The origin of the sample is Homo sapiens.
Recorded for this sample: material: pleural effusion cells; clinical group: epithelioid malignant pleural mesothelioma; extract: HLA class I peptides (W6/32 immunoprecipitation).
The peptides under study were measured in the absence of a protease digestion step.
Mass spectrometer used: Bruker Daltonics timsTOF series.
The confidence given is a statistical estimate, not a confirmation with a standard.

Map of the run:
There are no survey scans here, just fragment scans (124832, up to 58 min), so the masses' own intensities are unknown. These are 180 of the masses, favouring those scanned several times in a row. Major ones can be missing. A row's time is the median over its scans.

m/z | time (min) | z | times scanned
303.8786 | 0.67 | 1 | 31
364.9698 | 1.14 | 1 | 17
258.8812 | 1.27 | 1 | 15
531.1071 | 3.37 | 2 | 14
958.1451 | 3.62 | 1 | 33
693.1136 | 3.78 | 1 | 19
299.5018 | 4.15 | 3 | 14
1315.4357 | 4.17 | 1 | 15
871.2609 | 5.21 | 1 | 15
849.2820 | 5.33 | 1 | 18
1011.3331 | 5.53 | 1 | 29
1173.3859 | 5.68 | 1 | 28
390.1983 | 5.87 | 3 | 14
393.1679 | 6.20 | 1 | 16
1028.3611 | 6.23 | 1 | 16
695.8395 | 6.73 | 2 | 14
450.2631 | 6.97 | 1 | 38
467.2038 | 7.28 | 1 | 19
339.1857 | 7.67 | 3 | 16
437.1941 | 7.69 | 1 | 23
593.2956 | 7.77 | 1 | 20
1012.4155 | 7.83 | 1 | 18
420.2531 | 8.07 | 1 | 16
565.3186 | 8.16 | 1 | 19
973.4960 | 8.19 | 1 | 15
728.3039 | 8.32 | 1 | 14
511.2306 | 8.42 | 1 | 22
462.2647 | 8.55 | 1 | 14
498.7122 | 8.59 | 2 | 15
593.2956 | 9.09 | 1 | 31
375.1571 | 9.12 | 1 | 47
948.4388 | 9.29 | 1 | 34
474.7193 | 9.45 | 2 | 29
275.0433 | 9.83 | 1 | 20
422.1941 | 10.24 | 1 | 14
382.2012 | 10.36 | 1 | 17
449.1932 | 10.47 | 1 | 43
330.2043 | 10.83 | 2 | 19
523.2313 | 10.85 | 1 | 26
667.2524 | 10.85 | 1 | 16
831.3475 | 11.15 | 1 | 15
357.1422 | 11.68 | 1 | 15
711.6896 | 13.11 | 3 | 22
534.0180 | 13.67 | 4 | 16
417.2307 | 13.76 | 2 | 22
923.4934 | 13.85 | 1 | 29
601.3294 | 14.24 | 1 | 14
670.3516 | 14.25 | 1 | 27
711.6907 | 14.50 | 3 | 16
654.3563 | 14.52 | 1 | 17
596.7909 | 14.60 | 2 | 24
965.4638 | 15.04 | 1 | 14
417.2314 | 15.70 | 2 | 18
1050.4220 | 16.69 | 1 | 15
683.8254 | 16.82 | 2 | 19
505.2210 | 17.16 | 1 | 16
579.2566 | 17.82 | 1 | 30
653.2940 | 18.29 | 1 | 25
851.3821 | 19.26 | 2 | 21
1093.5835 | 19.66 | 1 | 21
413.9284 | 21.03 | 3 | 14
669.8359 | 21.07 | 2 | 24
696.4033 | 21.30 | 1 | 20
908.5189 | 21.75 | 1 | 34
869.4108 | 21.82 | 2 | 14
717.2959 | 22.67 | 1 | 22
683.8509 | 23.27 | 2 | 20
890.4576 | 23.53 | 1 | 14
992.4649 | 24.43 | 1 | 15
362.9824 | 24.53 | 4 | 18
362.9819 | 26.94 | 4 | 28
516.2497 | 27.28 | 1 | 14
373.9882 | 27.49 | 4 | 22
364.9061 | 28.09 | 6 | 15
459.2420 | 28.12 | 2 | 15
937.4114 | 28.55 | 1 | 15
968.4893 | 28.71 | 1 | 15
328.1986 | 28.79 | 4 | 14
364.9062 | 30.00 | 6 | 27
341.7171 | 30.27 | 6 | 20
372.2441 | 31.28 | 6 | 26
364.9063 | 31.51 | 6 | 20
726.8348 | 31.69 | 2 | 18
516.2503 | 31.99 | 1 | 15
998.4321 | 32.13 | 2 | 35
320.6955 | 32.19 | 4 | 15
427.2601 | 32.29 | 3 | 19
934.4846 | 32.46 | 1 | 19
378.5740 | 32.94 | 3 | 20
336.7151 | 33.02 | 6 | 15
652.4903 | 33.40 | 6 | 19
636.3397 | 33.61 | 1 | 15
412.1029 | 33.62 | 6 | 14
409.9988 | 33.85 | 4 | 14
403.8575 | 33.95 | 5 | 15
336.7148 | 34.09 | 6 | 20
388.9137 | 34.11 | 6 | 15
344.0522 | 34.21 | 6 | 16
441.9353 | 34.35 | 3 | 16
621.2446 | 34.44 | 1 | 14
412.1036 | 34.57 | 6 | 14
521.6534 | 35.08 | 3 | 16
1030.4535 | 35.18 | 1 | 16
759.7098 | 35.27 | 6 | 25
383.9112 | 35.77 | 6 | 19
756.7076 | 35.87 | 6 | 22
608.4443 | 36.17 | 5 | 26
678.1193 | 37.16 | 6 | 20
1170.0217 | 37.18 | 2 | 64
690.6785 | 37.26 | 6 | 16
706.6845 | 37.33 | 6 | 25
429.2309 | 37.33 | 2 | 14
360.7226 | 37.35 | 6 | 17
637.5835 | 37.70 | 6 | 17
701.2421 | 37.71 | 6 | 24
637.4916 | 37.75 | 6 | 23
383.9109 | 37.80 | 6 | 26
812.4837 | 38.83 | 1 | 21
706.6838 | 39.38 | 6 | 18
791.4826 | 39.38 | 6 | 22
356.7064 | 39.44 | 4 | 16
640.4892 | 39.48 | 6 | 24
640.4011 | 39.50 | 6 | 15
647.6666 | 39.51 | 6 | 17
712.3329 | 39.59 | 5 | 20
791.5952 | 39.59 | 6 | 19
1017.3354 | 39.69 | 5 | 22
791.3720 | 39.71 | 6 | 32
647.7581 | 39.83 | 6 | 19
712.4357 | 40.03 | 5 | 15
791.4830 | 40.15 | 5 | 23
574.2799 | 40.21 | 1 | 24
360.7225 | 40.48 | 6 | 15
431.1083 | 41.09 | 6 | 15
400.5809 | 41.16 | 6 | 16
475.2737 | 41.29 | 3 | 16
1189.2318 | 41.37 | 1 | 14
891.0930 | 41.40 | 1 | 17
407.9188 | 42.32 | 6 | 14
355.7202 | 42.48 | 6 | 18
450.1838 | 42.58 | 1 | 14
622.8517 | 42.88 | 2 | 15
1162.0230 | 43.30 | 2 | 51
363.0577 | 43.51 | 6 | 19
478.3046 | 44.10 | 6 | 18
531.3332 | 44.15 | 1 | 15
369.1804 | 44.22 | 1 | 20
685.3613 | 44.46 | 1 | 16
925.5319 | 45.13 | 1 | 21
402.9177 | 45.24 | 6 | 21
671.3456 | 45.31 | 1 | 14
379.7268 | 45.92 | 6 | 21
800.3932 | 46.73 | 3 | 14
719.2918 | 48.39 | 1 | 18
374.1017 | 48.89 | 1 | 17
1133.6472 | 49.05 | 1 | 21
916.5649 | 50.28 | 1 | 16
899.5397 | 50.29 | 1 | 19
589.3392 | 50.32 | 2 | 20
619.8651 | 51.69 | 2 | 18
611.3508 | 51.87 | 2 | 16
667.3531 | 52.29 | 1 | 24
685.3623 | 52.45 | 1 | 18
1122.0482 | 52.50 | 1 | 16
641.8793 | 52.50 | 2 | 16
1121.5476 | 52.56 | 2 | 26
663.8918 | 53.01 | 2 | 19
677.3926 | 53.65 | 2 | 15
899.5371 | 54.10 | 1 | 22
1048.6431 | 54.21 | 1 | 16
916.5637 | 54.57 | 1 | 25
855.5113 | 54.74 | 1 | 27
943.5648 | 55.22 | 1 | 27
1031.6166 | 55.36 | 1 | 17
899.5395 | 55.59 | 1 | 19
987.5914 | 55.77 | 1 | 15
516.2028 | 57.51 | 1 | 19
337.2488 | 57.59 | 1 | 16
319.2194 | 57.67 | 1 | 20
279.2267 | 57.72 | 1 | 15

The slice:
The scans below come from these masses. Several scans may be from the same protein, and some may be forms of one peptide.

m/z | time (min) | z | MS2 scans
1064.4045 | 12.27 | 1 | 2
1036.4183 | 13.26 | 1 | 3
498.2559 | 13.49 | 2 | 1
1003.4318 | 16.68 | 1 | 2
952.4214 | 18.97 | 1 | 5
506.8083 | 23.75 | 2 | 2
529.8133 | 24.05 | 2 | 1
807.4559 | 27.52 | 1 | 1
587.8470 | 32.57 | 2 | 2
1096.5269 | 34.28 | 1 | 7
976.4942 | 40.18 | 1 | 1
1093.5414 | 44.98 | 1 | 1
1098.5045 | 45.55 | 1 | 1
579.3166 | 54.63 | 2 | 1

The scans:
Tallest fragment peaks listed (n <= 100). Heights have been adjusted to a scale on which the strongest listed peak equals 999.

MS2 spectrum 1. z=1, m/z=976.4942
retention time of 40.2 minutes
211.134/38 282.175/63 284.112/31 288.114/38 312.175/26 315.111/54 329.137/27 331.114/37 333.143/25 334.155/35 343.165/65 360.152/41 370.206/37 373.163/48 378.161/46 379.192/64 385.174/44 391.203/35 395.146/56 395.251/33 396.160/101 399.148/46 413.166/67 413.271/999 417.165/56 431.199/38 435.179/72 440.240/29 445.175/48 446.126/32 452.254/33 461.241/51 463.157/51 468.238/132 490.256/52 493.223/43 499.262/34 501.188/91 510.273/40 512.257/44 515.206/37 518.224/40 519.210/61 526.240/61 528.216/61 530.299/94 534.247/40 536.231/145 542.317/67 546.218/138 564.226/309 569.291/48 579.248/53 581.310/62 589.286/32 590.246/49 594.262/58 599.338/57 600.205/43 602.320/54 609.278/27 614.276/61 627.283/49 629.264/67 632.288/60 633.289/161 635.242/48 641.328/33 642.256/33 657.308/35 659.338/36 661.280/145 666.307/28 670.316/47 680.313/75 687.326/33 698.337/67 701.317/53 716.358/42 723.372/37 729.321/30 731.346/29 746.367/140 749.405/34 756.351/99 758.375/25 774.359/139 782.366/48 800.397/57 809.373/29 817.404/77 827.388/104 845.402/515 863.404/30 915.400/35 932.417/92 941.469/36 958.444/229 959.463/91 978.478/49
Peak identities:
413.271	y4
542.317	y5
599.338	y6
378.161	b3
435.179	b4
564.226	b5
661.280	b6
774.359	b7
845.402	b8
581.310	y6-H2O
417.165	b4-H2O
546.218	b5-H2O
756.351	b7-H2O
827.388	b8-H2O
536.231	a5
633.289	a6
746.367	a7
817.404	a8
959.463	precursor-NH3
282.175	int. PLA
288.114	int. TEG
413.166	int. EGEP
Peptide call: FTEGEPLAL, high, 99%
From: High affinity immunoglobulin gamma Fc receptor I (FCGR1A, P12314)

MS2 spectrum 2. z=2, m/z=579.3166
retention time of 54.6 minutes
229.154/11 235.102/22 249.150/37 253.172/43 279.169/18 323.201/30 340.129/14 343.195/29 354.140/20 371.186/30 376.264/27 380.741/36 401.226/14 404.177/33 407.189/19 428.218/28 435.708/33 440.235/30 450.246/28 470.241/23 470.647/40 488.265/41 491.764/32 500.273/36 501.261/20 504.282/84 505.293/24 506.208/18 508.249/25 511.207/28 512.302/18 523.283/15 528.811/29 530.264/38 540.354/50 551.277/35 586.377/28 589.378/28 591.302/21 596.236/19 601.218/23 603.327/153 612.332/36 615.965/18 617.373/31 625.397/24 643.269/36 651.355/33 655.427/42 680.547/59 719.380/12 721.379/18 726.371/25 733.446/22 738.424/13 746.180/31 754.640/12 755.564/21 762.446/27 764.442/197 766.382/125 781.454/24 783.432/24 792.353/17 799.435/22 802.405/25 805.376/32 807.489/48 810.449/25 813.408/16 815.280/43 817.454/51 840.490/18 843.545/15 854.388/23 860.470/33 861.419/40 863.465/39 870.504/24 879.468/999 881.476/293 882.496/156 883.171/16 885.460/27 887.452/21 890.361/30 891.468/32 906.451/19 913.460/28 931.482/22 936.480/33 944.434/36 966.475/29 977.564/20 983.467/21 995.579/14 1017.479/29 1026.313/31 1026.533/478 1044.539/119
Peak identities:
279.169	y2
810.449	y6
881.476	y7
1044.539	y8
504.282	b4
617.373	b5
764.442	b6
879.468	b7
440.235	b7²⁺
1026.533	b8
863.465	y7-H2O
589.378	a5
235.102	int. YA
505.293	b4 13C
Peptide call: LYARLFDFL, high, 99%
From: Unconventional myosin-If (MYO1F, O00160)

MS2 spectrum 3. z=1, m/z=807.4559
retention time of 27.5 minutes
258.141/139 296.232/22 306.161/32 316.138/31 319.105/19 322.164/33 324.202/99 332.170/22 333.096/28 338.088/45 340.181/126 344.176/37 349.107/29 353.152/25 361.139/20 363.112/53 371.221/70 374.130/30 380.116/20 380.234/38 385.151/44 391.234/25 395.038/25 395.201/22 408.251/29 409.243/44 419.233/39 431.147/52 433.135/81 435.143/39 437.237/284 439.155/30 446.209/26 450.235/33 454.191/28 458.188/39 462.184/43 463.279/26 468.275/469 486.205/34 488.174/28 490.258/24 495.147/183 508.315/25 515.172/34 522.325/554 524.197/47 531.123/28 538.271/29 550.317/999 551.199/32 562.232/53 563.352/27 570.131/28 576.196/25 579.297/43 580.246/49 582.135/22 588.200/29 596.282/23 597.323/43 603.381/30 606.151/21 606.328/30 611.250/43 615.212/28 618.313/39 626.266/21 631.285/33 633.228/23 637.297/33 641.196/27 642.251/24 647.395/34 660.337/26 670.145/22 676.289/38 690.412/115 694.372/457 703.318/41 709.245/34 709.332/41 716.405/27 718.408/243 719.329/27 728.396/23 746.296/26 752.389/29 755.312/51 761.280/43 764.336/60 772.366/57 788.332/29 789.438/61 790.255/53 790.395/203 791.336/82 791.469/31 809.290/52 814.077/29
Peak identities:
258.141	y3
371.221	y4
468.275	y5
597.323	y6
694.372	y7
340.181	b3
437.237	b4
550.317	b5
718.408	b7
579.297	y6-H2O
419.233	b4-H2O
409.243	a4
522.325	a5
690.412	a7
789.438	precursor-H2O
Peptide call: IPEPLPAA, high, 99%
From: AT-rich interactive domain-containing protein 5B (ARID5B, Q14865)

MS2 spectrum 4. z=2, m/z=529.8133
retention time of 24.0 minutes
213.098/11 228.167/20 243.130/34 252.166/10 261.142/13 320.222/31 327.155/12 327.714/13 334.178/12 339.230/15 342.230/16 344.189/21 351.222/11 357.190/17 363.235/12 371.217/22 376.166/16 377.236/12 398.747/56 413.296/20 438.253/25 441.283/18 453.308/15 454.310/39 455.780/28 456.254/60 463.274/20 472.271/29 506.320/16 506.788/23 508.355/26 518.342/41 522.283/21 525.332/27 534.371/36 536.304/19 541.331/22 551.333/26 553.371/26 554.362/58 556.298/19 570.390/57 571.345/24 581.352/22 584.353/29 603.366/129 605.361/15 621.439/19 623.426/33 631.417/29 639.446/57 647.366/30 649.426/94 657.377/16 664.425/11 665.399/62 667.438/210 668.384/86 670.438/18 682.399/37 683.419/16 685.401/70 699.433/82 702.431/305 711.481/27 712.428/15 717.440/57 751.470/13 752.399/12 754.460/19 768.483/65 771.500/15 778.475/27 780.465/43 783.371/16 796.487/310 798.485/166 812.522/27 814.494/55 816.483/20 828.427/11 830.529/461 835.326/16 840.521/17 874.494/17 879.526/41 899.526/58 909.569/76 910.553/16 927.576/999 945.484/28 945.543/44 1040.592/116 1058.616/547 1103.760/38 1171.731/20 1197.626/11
Peak identities:
261.142	y2
603.366	y5
702.431	y6
830.529	y7
927.576	y8
357.190	b3
456.254	b4
584.353	b5
685.401	b6
798.485	b7
243.130	y2-H2O
812.522	y7-H2O
909.569	y8-H2O
910.553	y8-NH3
455.780	y8-NH3²⁺
438.253	b4-H2O
668.384	b6-NH3
780.465	b7-H2O
1058.616	precursor
228.167	int. KV
453.308	int. PKVK
472.271	int. KTIE
554.362	int. PKVKT
667.438	int. PKVKTI
Peptide call: MPKVKTIEL, high, 99%
From: Endoplasmic reticulum aminopeptidase 2 (ERAP2, Q6P179)

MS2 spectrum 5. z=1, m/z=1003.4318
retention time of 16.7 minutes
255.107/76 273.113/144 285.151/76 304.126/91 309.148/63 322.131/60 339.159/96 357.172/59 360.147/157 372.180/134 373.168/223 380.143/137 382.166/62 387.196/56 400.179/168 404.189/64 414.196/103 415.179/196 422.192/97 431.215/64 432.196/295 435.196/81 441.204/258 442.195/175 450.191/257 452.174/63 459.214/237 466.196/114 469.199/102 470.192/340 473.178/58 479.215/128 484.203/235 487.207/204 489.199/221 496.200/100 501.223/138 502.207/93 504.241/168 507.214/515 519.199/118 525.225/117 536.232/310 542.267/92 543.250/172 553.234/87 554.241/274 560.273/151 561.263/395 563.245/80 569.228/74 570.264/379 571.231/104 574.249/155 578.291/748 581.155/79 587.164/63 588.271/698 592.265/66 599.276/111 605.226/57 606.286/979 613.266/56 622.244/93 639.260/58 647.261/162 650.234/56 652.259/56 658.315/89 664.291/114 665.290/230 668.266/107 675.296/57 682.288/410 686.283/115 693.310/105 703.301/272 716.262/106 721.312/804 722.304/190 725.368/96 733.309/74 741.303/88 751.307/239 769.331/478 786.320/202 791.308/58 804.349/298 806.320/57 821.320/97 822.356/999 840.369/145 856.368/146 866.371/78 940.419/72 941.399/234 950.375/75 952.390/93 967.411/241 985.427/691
Peak identities:
554.241	y5
682.288	y6
769.331	y7
856.368	y8
322.131	b3
450.191	b4
507.214	b5
606.286	b6
721.312	b7
822.356	b8
380.143	y3-H2O
479.215	y4-H2O
536.232	y5-H2O
664.291	y6-H2O
665.290	y6-NH3
751.307	y7-H2O
432.196	b4-H2O
489.199	b5-H2O
588.271	b6-H2O
703.301	b7-H2O
804.349	b8-H2O
578.291	a6
693.310	a7
985.427	precursor-H2O
255.107	int. SQG-H2O
273.113	int. SQG
285.151	int. QGV
360.147	int. SSQG
372.180	int. SQGV
373.168	int. GVDT
400.179	int. QGVD
722.304	b7 13C
Peptide call: FSSQGVDTY, high, 99%
From: Macrophage colony-stimulating factor 1 receptor (CSF1R, P07333)

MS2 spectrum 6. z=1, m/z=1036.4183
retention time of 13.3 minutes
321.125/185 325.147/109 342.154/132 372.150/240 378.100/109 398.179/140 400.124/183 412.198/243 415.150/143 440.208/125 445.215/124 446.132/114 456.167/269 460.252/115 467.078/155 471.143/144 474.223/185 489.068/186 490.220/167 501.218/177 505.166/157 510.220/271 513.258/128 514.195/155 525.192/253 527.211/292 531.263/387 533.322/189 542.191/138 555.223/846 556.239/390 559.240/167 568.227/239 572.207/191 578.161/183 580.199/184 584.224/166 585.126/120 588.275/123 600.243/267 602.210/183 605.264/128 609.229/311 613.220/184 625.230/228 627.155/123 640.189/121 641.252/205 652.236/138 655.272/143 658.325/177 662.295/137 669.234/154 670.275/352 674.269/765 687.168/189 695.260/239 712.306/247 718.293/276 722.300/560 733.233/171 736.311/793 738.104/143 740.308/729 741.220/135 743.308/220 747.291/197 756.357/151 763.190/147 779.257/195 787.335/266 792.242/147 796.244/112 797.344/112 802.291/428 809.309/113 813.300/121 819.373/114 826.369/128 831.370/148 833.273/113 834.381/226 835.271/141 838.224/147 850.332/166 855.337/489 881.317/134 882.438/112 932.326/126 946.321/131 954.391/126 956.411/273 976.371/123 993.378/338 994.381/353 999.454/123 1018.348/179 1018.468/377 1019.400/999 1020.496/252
Peak identities:
510.220	y5
736.311	y7
398.179	b4
527.211	b5
584.224	b6
641.252	b7
740.308	b8
855.337	b9
718.293	y7-H2O
722.300	b8-H2O
556.239	a6
1019.400	precursor-NH3
440.208	int. PEGGV
Peptide call: GQDPEGGVDY, fairly high, 95%
From: Macrophage colony-stimulating factor 1 receptor (CSF1R, P07333)

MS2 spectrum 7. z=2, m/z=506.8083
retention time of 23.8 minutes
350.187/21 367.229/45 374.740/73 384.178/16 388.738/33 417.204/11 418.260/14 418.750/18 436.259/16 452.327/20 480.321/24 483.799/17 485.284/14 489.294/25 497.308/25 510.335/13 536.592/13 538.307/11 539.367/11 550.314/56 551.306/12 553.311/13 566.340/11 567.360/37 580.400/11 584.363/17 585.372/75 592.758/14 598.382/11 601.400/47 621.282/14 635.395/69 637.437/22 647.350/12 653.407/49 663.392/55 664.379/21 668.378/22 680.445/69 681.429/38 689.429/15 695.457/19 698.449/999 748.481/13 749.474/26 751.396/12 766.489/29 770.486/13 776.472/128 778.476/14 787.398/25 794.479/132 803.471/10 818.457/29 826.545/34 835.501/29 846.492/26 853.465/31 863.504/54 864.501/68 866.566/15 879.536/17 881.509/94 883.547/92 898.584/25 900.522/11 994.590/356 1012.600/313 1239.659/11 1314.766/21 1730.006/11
Peak identities:
601.400	y5
698.449	y6
826.545	y7
883.547	y8
794.479	b7
881.509	b8
584.363	y5-NH3
680.445	y6-H2O
681.429	y6-NH3
550.314	b5-H2O
663.392	b6-H2O
664.379	b6-NH3
776.472	b7-H2O
388.738	b7-H2O²⁺
863.504	b8-H2O
864.501	b8-NH3
766.489	a7
1012.600	precursor
480.321	int. PRIL
567.360	int. PRILS
Peptide call: EGKPRILSL, high, 99%
From: AT-rich interactive domain-containing protein 5B (ARID5B, Q14865)

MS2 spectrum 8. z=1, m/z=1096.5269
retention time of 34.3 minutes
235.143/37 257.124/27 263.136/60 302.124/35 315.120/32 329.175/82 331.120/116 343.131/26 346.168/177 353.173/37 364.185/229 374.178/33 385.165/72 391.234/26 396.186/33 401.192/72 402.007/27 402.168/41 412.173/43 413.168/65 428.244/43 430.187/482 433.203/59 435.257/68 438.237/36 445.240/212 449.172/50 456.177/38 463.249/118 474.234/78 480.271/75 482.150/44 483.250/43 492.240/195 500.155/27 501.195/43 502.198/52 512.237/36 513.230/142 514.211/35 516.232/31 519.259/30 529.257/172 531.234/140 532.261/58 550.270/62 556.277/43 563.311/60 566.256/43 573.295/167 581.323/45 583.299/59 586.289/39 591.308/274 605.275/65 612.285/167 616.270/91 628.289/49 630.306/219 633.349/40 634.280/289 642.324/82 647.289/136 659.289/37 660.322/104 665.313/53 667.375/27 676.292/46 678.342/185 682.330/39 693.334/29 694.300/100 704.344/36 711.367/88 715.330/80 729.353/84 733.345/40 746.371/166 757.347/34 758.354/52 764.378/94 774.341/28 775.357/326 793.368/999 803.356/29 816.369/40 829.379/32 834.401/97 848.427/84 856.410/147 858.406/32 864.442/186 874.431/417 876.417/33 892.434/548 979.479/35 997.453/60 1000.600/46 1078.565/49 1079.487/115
Peak identities:
634.280	y5
733.345	y6
834.401	y7
997.453	y8
263.136	b2
364.185	b3
463.249	b4
591.308	b5
678.342	b6
793.368	b7
892.434	b8
616.270	y5-H2O
715.330	y6-H2O
816.369	y7-H2O
445.240	b4-H2O
573.295	b5-H2O
660.322	b6-H2O
775.357	b7-H2O
874.431	b8-H2O
235.143	a2
435.257	a4
563.311	a5
864.442	a8
1079.487	precursor-NH3
329.175	int. TVQ
331.120	int. QSD
430.187	int. VQSD
492.240	int. YTVQ
Peptide call: VYTVQSDVW, high, 99%
From: Macrophage colony-stimulating factor 1 receptor (CSF1R, P07333)

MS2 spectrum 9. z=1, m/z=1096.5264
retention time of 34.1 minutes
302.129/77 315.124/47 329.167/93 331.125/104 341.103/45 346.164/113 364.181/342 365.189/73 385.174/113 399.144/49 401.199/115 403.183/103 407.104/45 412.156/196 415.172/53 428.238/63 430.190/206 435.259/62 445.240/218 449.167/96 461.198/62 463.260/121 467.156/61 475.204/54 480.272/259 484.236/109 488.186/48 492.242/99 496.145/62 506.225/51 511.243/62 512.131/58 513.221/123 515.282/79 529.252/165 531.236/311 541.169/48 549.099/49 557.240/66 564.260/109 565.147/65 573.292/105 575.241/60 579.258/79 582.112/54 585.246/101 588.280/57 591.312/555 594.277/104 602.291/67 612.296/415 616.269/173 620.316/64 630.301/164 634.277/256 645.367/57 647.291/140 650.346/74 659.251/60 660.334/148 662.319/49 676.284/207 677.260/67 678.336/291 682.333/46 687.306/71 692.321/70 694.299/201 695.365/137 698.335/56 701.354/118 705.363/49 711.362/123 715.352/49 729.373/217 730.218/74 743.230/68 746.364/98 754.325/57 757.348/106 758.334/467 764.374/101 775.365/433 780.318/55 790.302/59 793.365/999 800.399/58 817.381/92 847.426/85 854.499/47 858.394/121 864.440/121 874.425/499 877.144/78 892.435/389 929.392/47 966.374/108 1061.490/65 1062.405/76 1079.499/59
The same precursor as scan 8 and at about the same time. Shared peaks include that scan's b3, b4, b5, b6, b7, b8 and y5.
Peak identities:
506.225	y4
634.277	y5
364.181	b3
463.260	b4
591.312	b5
678.336	b6
793.365	b7
892.435	b8
616.269	y5-H2O
715.352	y6-H2O
817.381	y7-NH3
445.240	b4-H2O
573.292	b5-H2O
660.334	b6-H2O
775.365	b7-H2O
874.425	b8-H2O
435.259	a4
650.346	a6
864.440	a8
1079.499	precursor-NH3
302.129	int. SDV
331.125	int. QSD
430.190	int. VQSD
492.242	int. YTVQ
365.189	b3 13C
Peptide call: VYTVQSDVW, high, 99%
From: Macrophage colony-stimulating factor 1 receptor (CSF1R, P07333)

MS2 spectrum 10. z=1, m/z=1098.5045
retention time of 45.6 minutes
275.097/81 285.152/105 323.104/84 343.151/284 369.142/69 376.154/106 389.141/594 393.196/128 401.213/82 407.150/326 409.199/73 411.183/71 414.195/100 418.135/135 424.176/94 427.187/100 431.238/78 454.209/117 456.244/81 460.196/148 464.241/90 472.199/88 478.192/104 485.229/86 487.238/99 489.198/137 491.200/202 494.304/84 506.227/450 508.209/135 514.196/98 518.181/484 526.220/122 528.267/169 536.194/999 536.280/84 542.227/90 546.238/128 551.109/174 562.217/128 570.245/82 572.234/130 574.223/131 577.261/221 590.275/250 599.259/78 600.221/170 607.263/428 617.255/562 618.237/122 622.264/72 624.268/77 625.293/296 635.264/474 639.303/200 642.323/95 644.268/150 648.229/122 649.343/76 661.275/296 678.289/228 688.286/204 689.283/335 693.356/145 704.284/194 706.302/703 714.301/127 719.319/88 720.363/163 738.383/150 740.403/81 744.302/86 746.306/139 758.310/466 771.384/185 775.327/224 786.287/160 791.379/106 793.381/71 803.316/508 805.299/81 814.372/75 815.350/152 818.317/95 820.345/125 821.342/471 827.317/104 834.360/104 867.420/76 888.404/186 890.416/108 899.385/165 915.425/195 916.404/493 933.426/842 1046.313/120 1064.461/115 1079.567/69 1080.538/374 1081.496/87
Peak identities:
464.241	y4
407.150	b3
536.194	b4
635.264	b5
706.302	b6
820.345	b7
933.426	b8
518.181	b4-H2O
617.255	b5-H2O
618.237	b5-NH3
688.286	b6-H2O
689.283	b6-NH3
803.316	b7-NH3
915.425	b8-H2O
916.404	b8-NH3
508.209	a4
607.263	a5
1081.496	precursor-NH3
285.152	int. VAN
414.195	int. NEVA
506.227	int. YNEV
Peptide call: EYNEVANLF, high, 99%
From: Protein mono-ADP-ribosyltransferase PARP11 (PARP11, Q9NR21)

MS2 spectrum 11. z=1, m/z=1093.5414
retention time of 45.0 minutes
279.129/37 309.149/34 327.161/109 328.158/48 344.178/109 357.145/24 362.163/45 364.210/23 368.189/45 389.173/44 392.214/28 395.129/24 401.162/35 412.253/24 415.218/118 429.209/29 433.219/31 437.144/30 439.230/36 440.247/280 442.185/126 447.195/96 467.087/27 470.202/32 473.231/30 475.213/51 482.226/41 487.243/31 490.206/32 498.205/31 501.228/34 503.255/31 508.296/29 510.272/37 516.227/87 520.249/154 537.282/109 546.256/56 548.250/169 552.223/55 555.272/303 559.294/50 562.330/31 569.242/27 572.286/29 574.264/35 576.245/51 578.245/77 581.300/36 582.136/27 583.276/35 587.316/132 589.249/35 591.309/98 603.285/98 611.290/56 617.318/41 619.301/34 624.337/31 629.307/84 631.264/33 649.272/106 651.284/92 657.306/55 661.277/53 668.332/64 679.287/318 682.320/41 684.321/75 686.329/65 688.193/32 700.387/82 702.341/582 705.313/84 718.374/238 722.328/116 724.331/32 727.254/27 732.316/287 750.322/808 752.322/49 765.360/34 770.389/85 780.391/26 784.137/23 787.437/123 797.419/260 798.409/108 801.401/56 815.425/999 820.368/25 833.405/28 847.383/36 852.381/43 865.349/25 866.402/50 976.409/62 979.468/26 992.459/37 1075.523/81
Peak identities:
279.129	y2
392.214	y3
718.374	y6
833.405	y7
473.231	b4
702.341	b6
815.425	b7
503.255	y4-NH3
684.321	b6-H2O
797.419	b7-H2O
798.409	b7-NH3
787.437	a7
1075.523	precursor-H2O
309.149	int. PTQ-H2O
327.161	int. PTQ
440.247	int. PTQL
442.185	int. DPTQ
Peptide call: FIDPTQLPY, fairly high, 90%
From: Macrophage colony-stimulating factor 1 receptor (CSF1R, P07333)

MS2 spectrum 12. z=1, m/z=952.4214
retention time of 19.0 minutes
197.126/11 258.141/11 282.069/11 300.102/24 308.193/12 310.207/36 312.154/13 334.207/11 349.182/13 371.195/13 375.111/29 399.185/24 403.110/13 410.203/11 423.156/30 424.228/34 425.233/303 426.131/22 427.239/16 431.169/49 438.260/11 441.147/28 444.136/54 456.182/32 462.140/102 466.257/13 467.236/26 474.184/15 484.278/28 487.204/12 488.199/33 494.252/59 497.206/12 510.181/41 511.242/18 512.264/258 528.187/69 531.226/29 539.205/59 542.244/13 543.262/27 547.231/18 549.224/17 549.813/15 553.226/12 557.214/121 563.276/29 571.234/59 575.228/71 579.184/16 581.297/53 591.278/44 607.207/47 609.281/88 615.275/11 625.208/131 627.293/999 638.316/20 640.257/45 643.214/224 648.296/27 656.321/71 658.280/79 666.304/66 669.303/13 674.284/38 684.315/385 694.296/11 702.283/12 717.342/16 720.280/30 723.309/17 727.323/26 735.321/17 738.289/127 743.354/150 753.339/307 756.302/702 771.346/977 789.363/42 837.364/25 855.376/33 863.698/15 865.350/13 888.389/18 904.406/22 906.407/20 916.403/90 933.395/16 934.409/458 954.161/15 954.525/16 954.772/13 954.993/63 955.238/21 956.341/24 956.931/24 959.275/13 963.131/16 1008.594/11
Peak identities:
441.147	y4
528.187	y5
425.233	b4
512.264	b5
627.293	b6
684.315	b7
771.346	b8
423.156	y4-H2O
510.181	y5-H2O
494.252	b5-H2O
609.281	b6-H2O
666.304	b7-H2O
753.339	b8-H2O
197.126	a2
310.207	a3
484.278	a5
656.321	a7
743.354	a8
934.409	precursor-H2O
Peptide call: (pyro)-QLISSDGSY, high, 99%
From: RB-associated KRAB zinc finger protein (RBAK, Q9NYW8)

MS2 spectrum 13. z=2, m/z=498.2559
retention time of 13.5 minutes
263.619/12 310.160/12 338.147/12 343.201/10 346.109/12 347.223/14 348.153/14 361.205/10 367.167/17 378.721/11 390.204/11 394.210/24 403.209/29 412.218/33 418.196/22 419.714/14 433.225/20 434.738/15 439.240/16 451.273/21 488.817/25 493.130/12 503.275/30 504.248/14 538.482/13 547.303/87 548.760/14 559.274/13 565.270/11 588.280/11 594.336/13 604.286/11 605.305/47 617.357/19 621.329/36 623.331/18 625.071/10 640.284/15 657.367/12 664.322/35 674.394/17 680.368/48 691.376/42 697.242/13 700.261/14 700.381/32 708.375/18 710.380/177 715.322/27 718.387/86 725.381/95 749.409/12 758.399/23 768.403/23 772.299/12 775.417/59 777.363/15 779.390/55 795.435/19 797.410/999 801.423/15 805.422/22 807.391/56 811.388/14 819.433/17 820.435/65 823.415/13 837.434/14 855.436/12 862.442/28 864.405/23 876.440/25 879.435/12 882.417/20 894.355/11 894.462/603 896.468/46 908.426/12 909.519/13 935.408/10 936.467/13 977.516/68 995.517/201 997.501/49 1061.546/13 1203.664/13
Peak identities:
710.380	y6
797.410	y7
894.462	y8
605.305	b5
718.387	b6
819.433	b7
779.390	y7-H2O
390.204	y7-H2O²⁺
588.280	b5-NH3
700.381	b6-H2O
801.423	b7-H2O
995.517	precursor
348.153	int. PSY
504.248	int. PSYR
Peptide call: TPSYRITSA, high, 99%
From: High affinity immunoglobulin gamma Fc receptor I (FCGR1A, P12314) (or a close relative)

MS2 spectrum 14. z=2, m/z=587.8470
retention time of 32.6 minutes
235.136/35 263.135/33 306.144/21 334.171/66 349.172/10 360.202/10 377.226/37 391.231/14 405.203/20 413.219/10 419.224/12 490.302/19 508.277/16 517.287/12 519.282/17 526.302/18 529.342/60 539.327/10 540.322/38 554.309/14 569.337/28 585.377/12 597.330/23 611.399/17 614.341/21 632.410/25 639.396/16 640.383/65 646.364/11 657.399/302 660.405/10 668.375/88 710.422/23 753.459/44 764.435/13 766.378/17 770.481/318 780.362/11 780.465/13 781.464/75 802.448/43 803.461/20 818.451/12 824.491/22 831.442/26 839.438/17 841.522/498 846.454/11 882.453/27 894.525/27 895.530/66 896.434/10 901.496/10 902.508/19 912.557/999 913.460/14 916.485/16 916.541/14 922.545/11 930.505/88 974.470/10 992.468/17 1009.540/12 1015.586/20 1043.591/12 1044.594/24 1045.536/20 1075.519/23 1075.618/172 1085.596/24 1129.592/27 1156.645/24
Peak identities:
529.342	y4
657.399	y5
770.481	y6
841.522	y7
912.557	y8
1075.618	y9
263.135	b2
334.171	b3
405.203	b4
802.448	b7
930.505	b8
1043.591	b9
640.383	y5-NH3
753.459	y6-NH3
377.226	y6-NH3²⁺
824.491	y7-NH3
895.530	y8-NH3
902.508	a8
1015.586	a9
306.144	int. YAA
413.219	int. QRQ
419.224	int. YAAL
526.302	int. LQRQ
803.461	b7 13C
Peptide call: VYAALQRQLL, high, 99%
From: Plectin (PLEC, Q15149)
Probably mixed in: KYVKIFDNF, charge 2, m/z 587.31; its peaks: b3 391.231, b5 632.410, y7 882.453, y8 1045.536

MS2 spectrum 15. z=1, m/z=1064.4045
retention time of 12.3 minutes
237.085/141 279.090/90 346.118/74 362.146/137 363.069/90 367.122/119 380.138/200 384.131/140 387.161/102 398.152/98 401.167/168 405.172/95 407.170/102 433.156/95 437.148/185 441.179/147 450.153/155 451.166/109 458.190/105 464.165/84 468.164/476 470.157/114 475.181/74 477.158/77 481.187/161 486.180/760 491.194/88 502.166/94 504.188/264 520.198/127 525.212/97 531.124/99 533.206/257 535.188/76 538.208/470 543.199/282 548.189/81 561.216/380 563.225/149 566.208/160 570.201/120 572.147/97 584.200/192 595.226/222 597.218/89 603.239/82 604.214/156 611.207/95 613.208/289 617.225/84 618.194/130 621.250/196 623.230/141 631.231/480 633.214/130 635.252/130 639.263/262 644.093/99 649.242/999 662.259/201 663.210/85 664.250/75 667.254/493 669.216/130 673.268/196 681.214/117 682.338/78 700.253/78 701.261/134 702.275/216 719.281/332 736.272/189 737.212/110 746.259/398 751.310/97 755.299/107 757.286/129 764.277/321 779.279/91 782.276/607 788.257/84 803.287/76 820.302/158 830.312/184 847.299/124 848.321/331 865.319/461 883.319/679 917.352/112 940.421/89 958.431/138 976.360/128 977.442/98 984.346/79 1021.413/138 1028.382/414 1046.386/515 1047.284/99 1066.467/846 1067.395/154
Peak identities:
398.152	y3
561.216	y4
662.259	y5
719.281	y6
848.321	y7
346.118	b3
504.188	b5
667.254	b6
782.276	b7
883.319	b8
380.138	y3-H2O
543.199	y4-H2O
830.312	y7-H2O
486.180	b5-H2O
649.242	b6-H2O
865.319	b8-H2O
639.263	a6
1046.386	precursor-H2O
481.187	int. TYDT
Peptide call: ESEGTYDTY, high, 99%
From: NBAS subunit of NRZ tethering complex (NBAS, A2RRP1)

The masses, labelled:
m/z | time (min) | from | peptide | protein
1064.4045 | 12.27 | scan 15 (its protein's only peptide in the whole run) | ESEGTYDTY | NBAS (rests on one peptide)
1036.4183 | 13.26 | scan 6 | GQDPEGGVDY | CSF1R
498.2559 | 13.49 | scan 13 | TPSYRITSA | FCGR1A (or a close relative)
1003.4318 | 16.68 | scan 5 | FSSQGVDTY | CSF1R
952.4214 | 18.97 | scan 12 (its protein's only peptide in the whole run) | (pyro)-QLISSDGSY | RBAK (rests on one peptide)
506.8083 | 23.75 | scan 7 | EGKPRILSL | ARID5B
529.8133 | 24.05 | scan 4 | MPKVKTIEL | ERAP2
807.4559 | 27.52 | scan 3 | IPEPLPAA | ARID5B
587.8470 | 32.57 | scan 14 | VYAALQRQLL | PLEC
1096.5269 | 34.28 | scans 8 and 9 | VYTVQSDVW | CSF1R
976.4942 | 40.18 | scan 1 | FTEGEPLAL | FCGR1A
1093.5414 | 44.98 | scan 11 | FIDPTQLPY | CSF1R
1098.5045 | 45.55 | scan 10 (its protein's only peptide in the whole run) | EYNEVANLF | PARP11 (rests on one peptide)
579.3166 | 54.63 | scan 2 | LYARLFDFL | MYO1F

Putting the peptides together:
- Scans 1 and 13: 2 peptides of High affinity immunoglobulin gamma Fc receptor I (FCGR1A, P12314). These scans cover residues 67-75 and 114-122 of its 374 residues. 1 of the peptides could also come from a close relative.
- Scans 3 and 7: 2 peptides of AT-rich interactive domain-containing protein 5B (ARID5B, Q14865). These scans cover residues 30-38 and 484-491 of its 1188 residues.
- Scans 5, 6, 8, 9 and 11: 4 peptides of Macrophage colony-stimulating factor 1 receptor (CSF1R, P07333). These scans cover residues 563-571, 690-699, 715-723 and 831-839 of its 972 residues.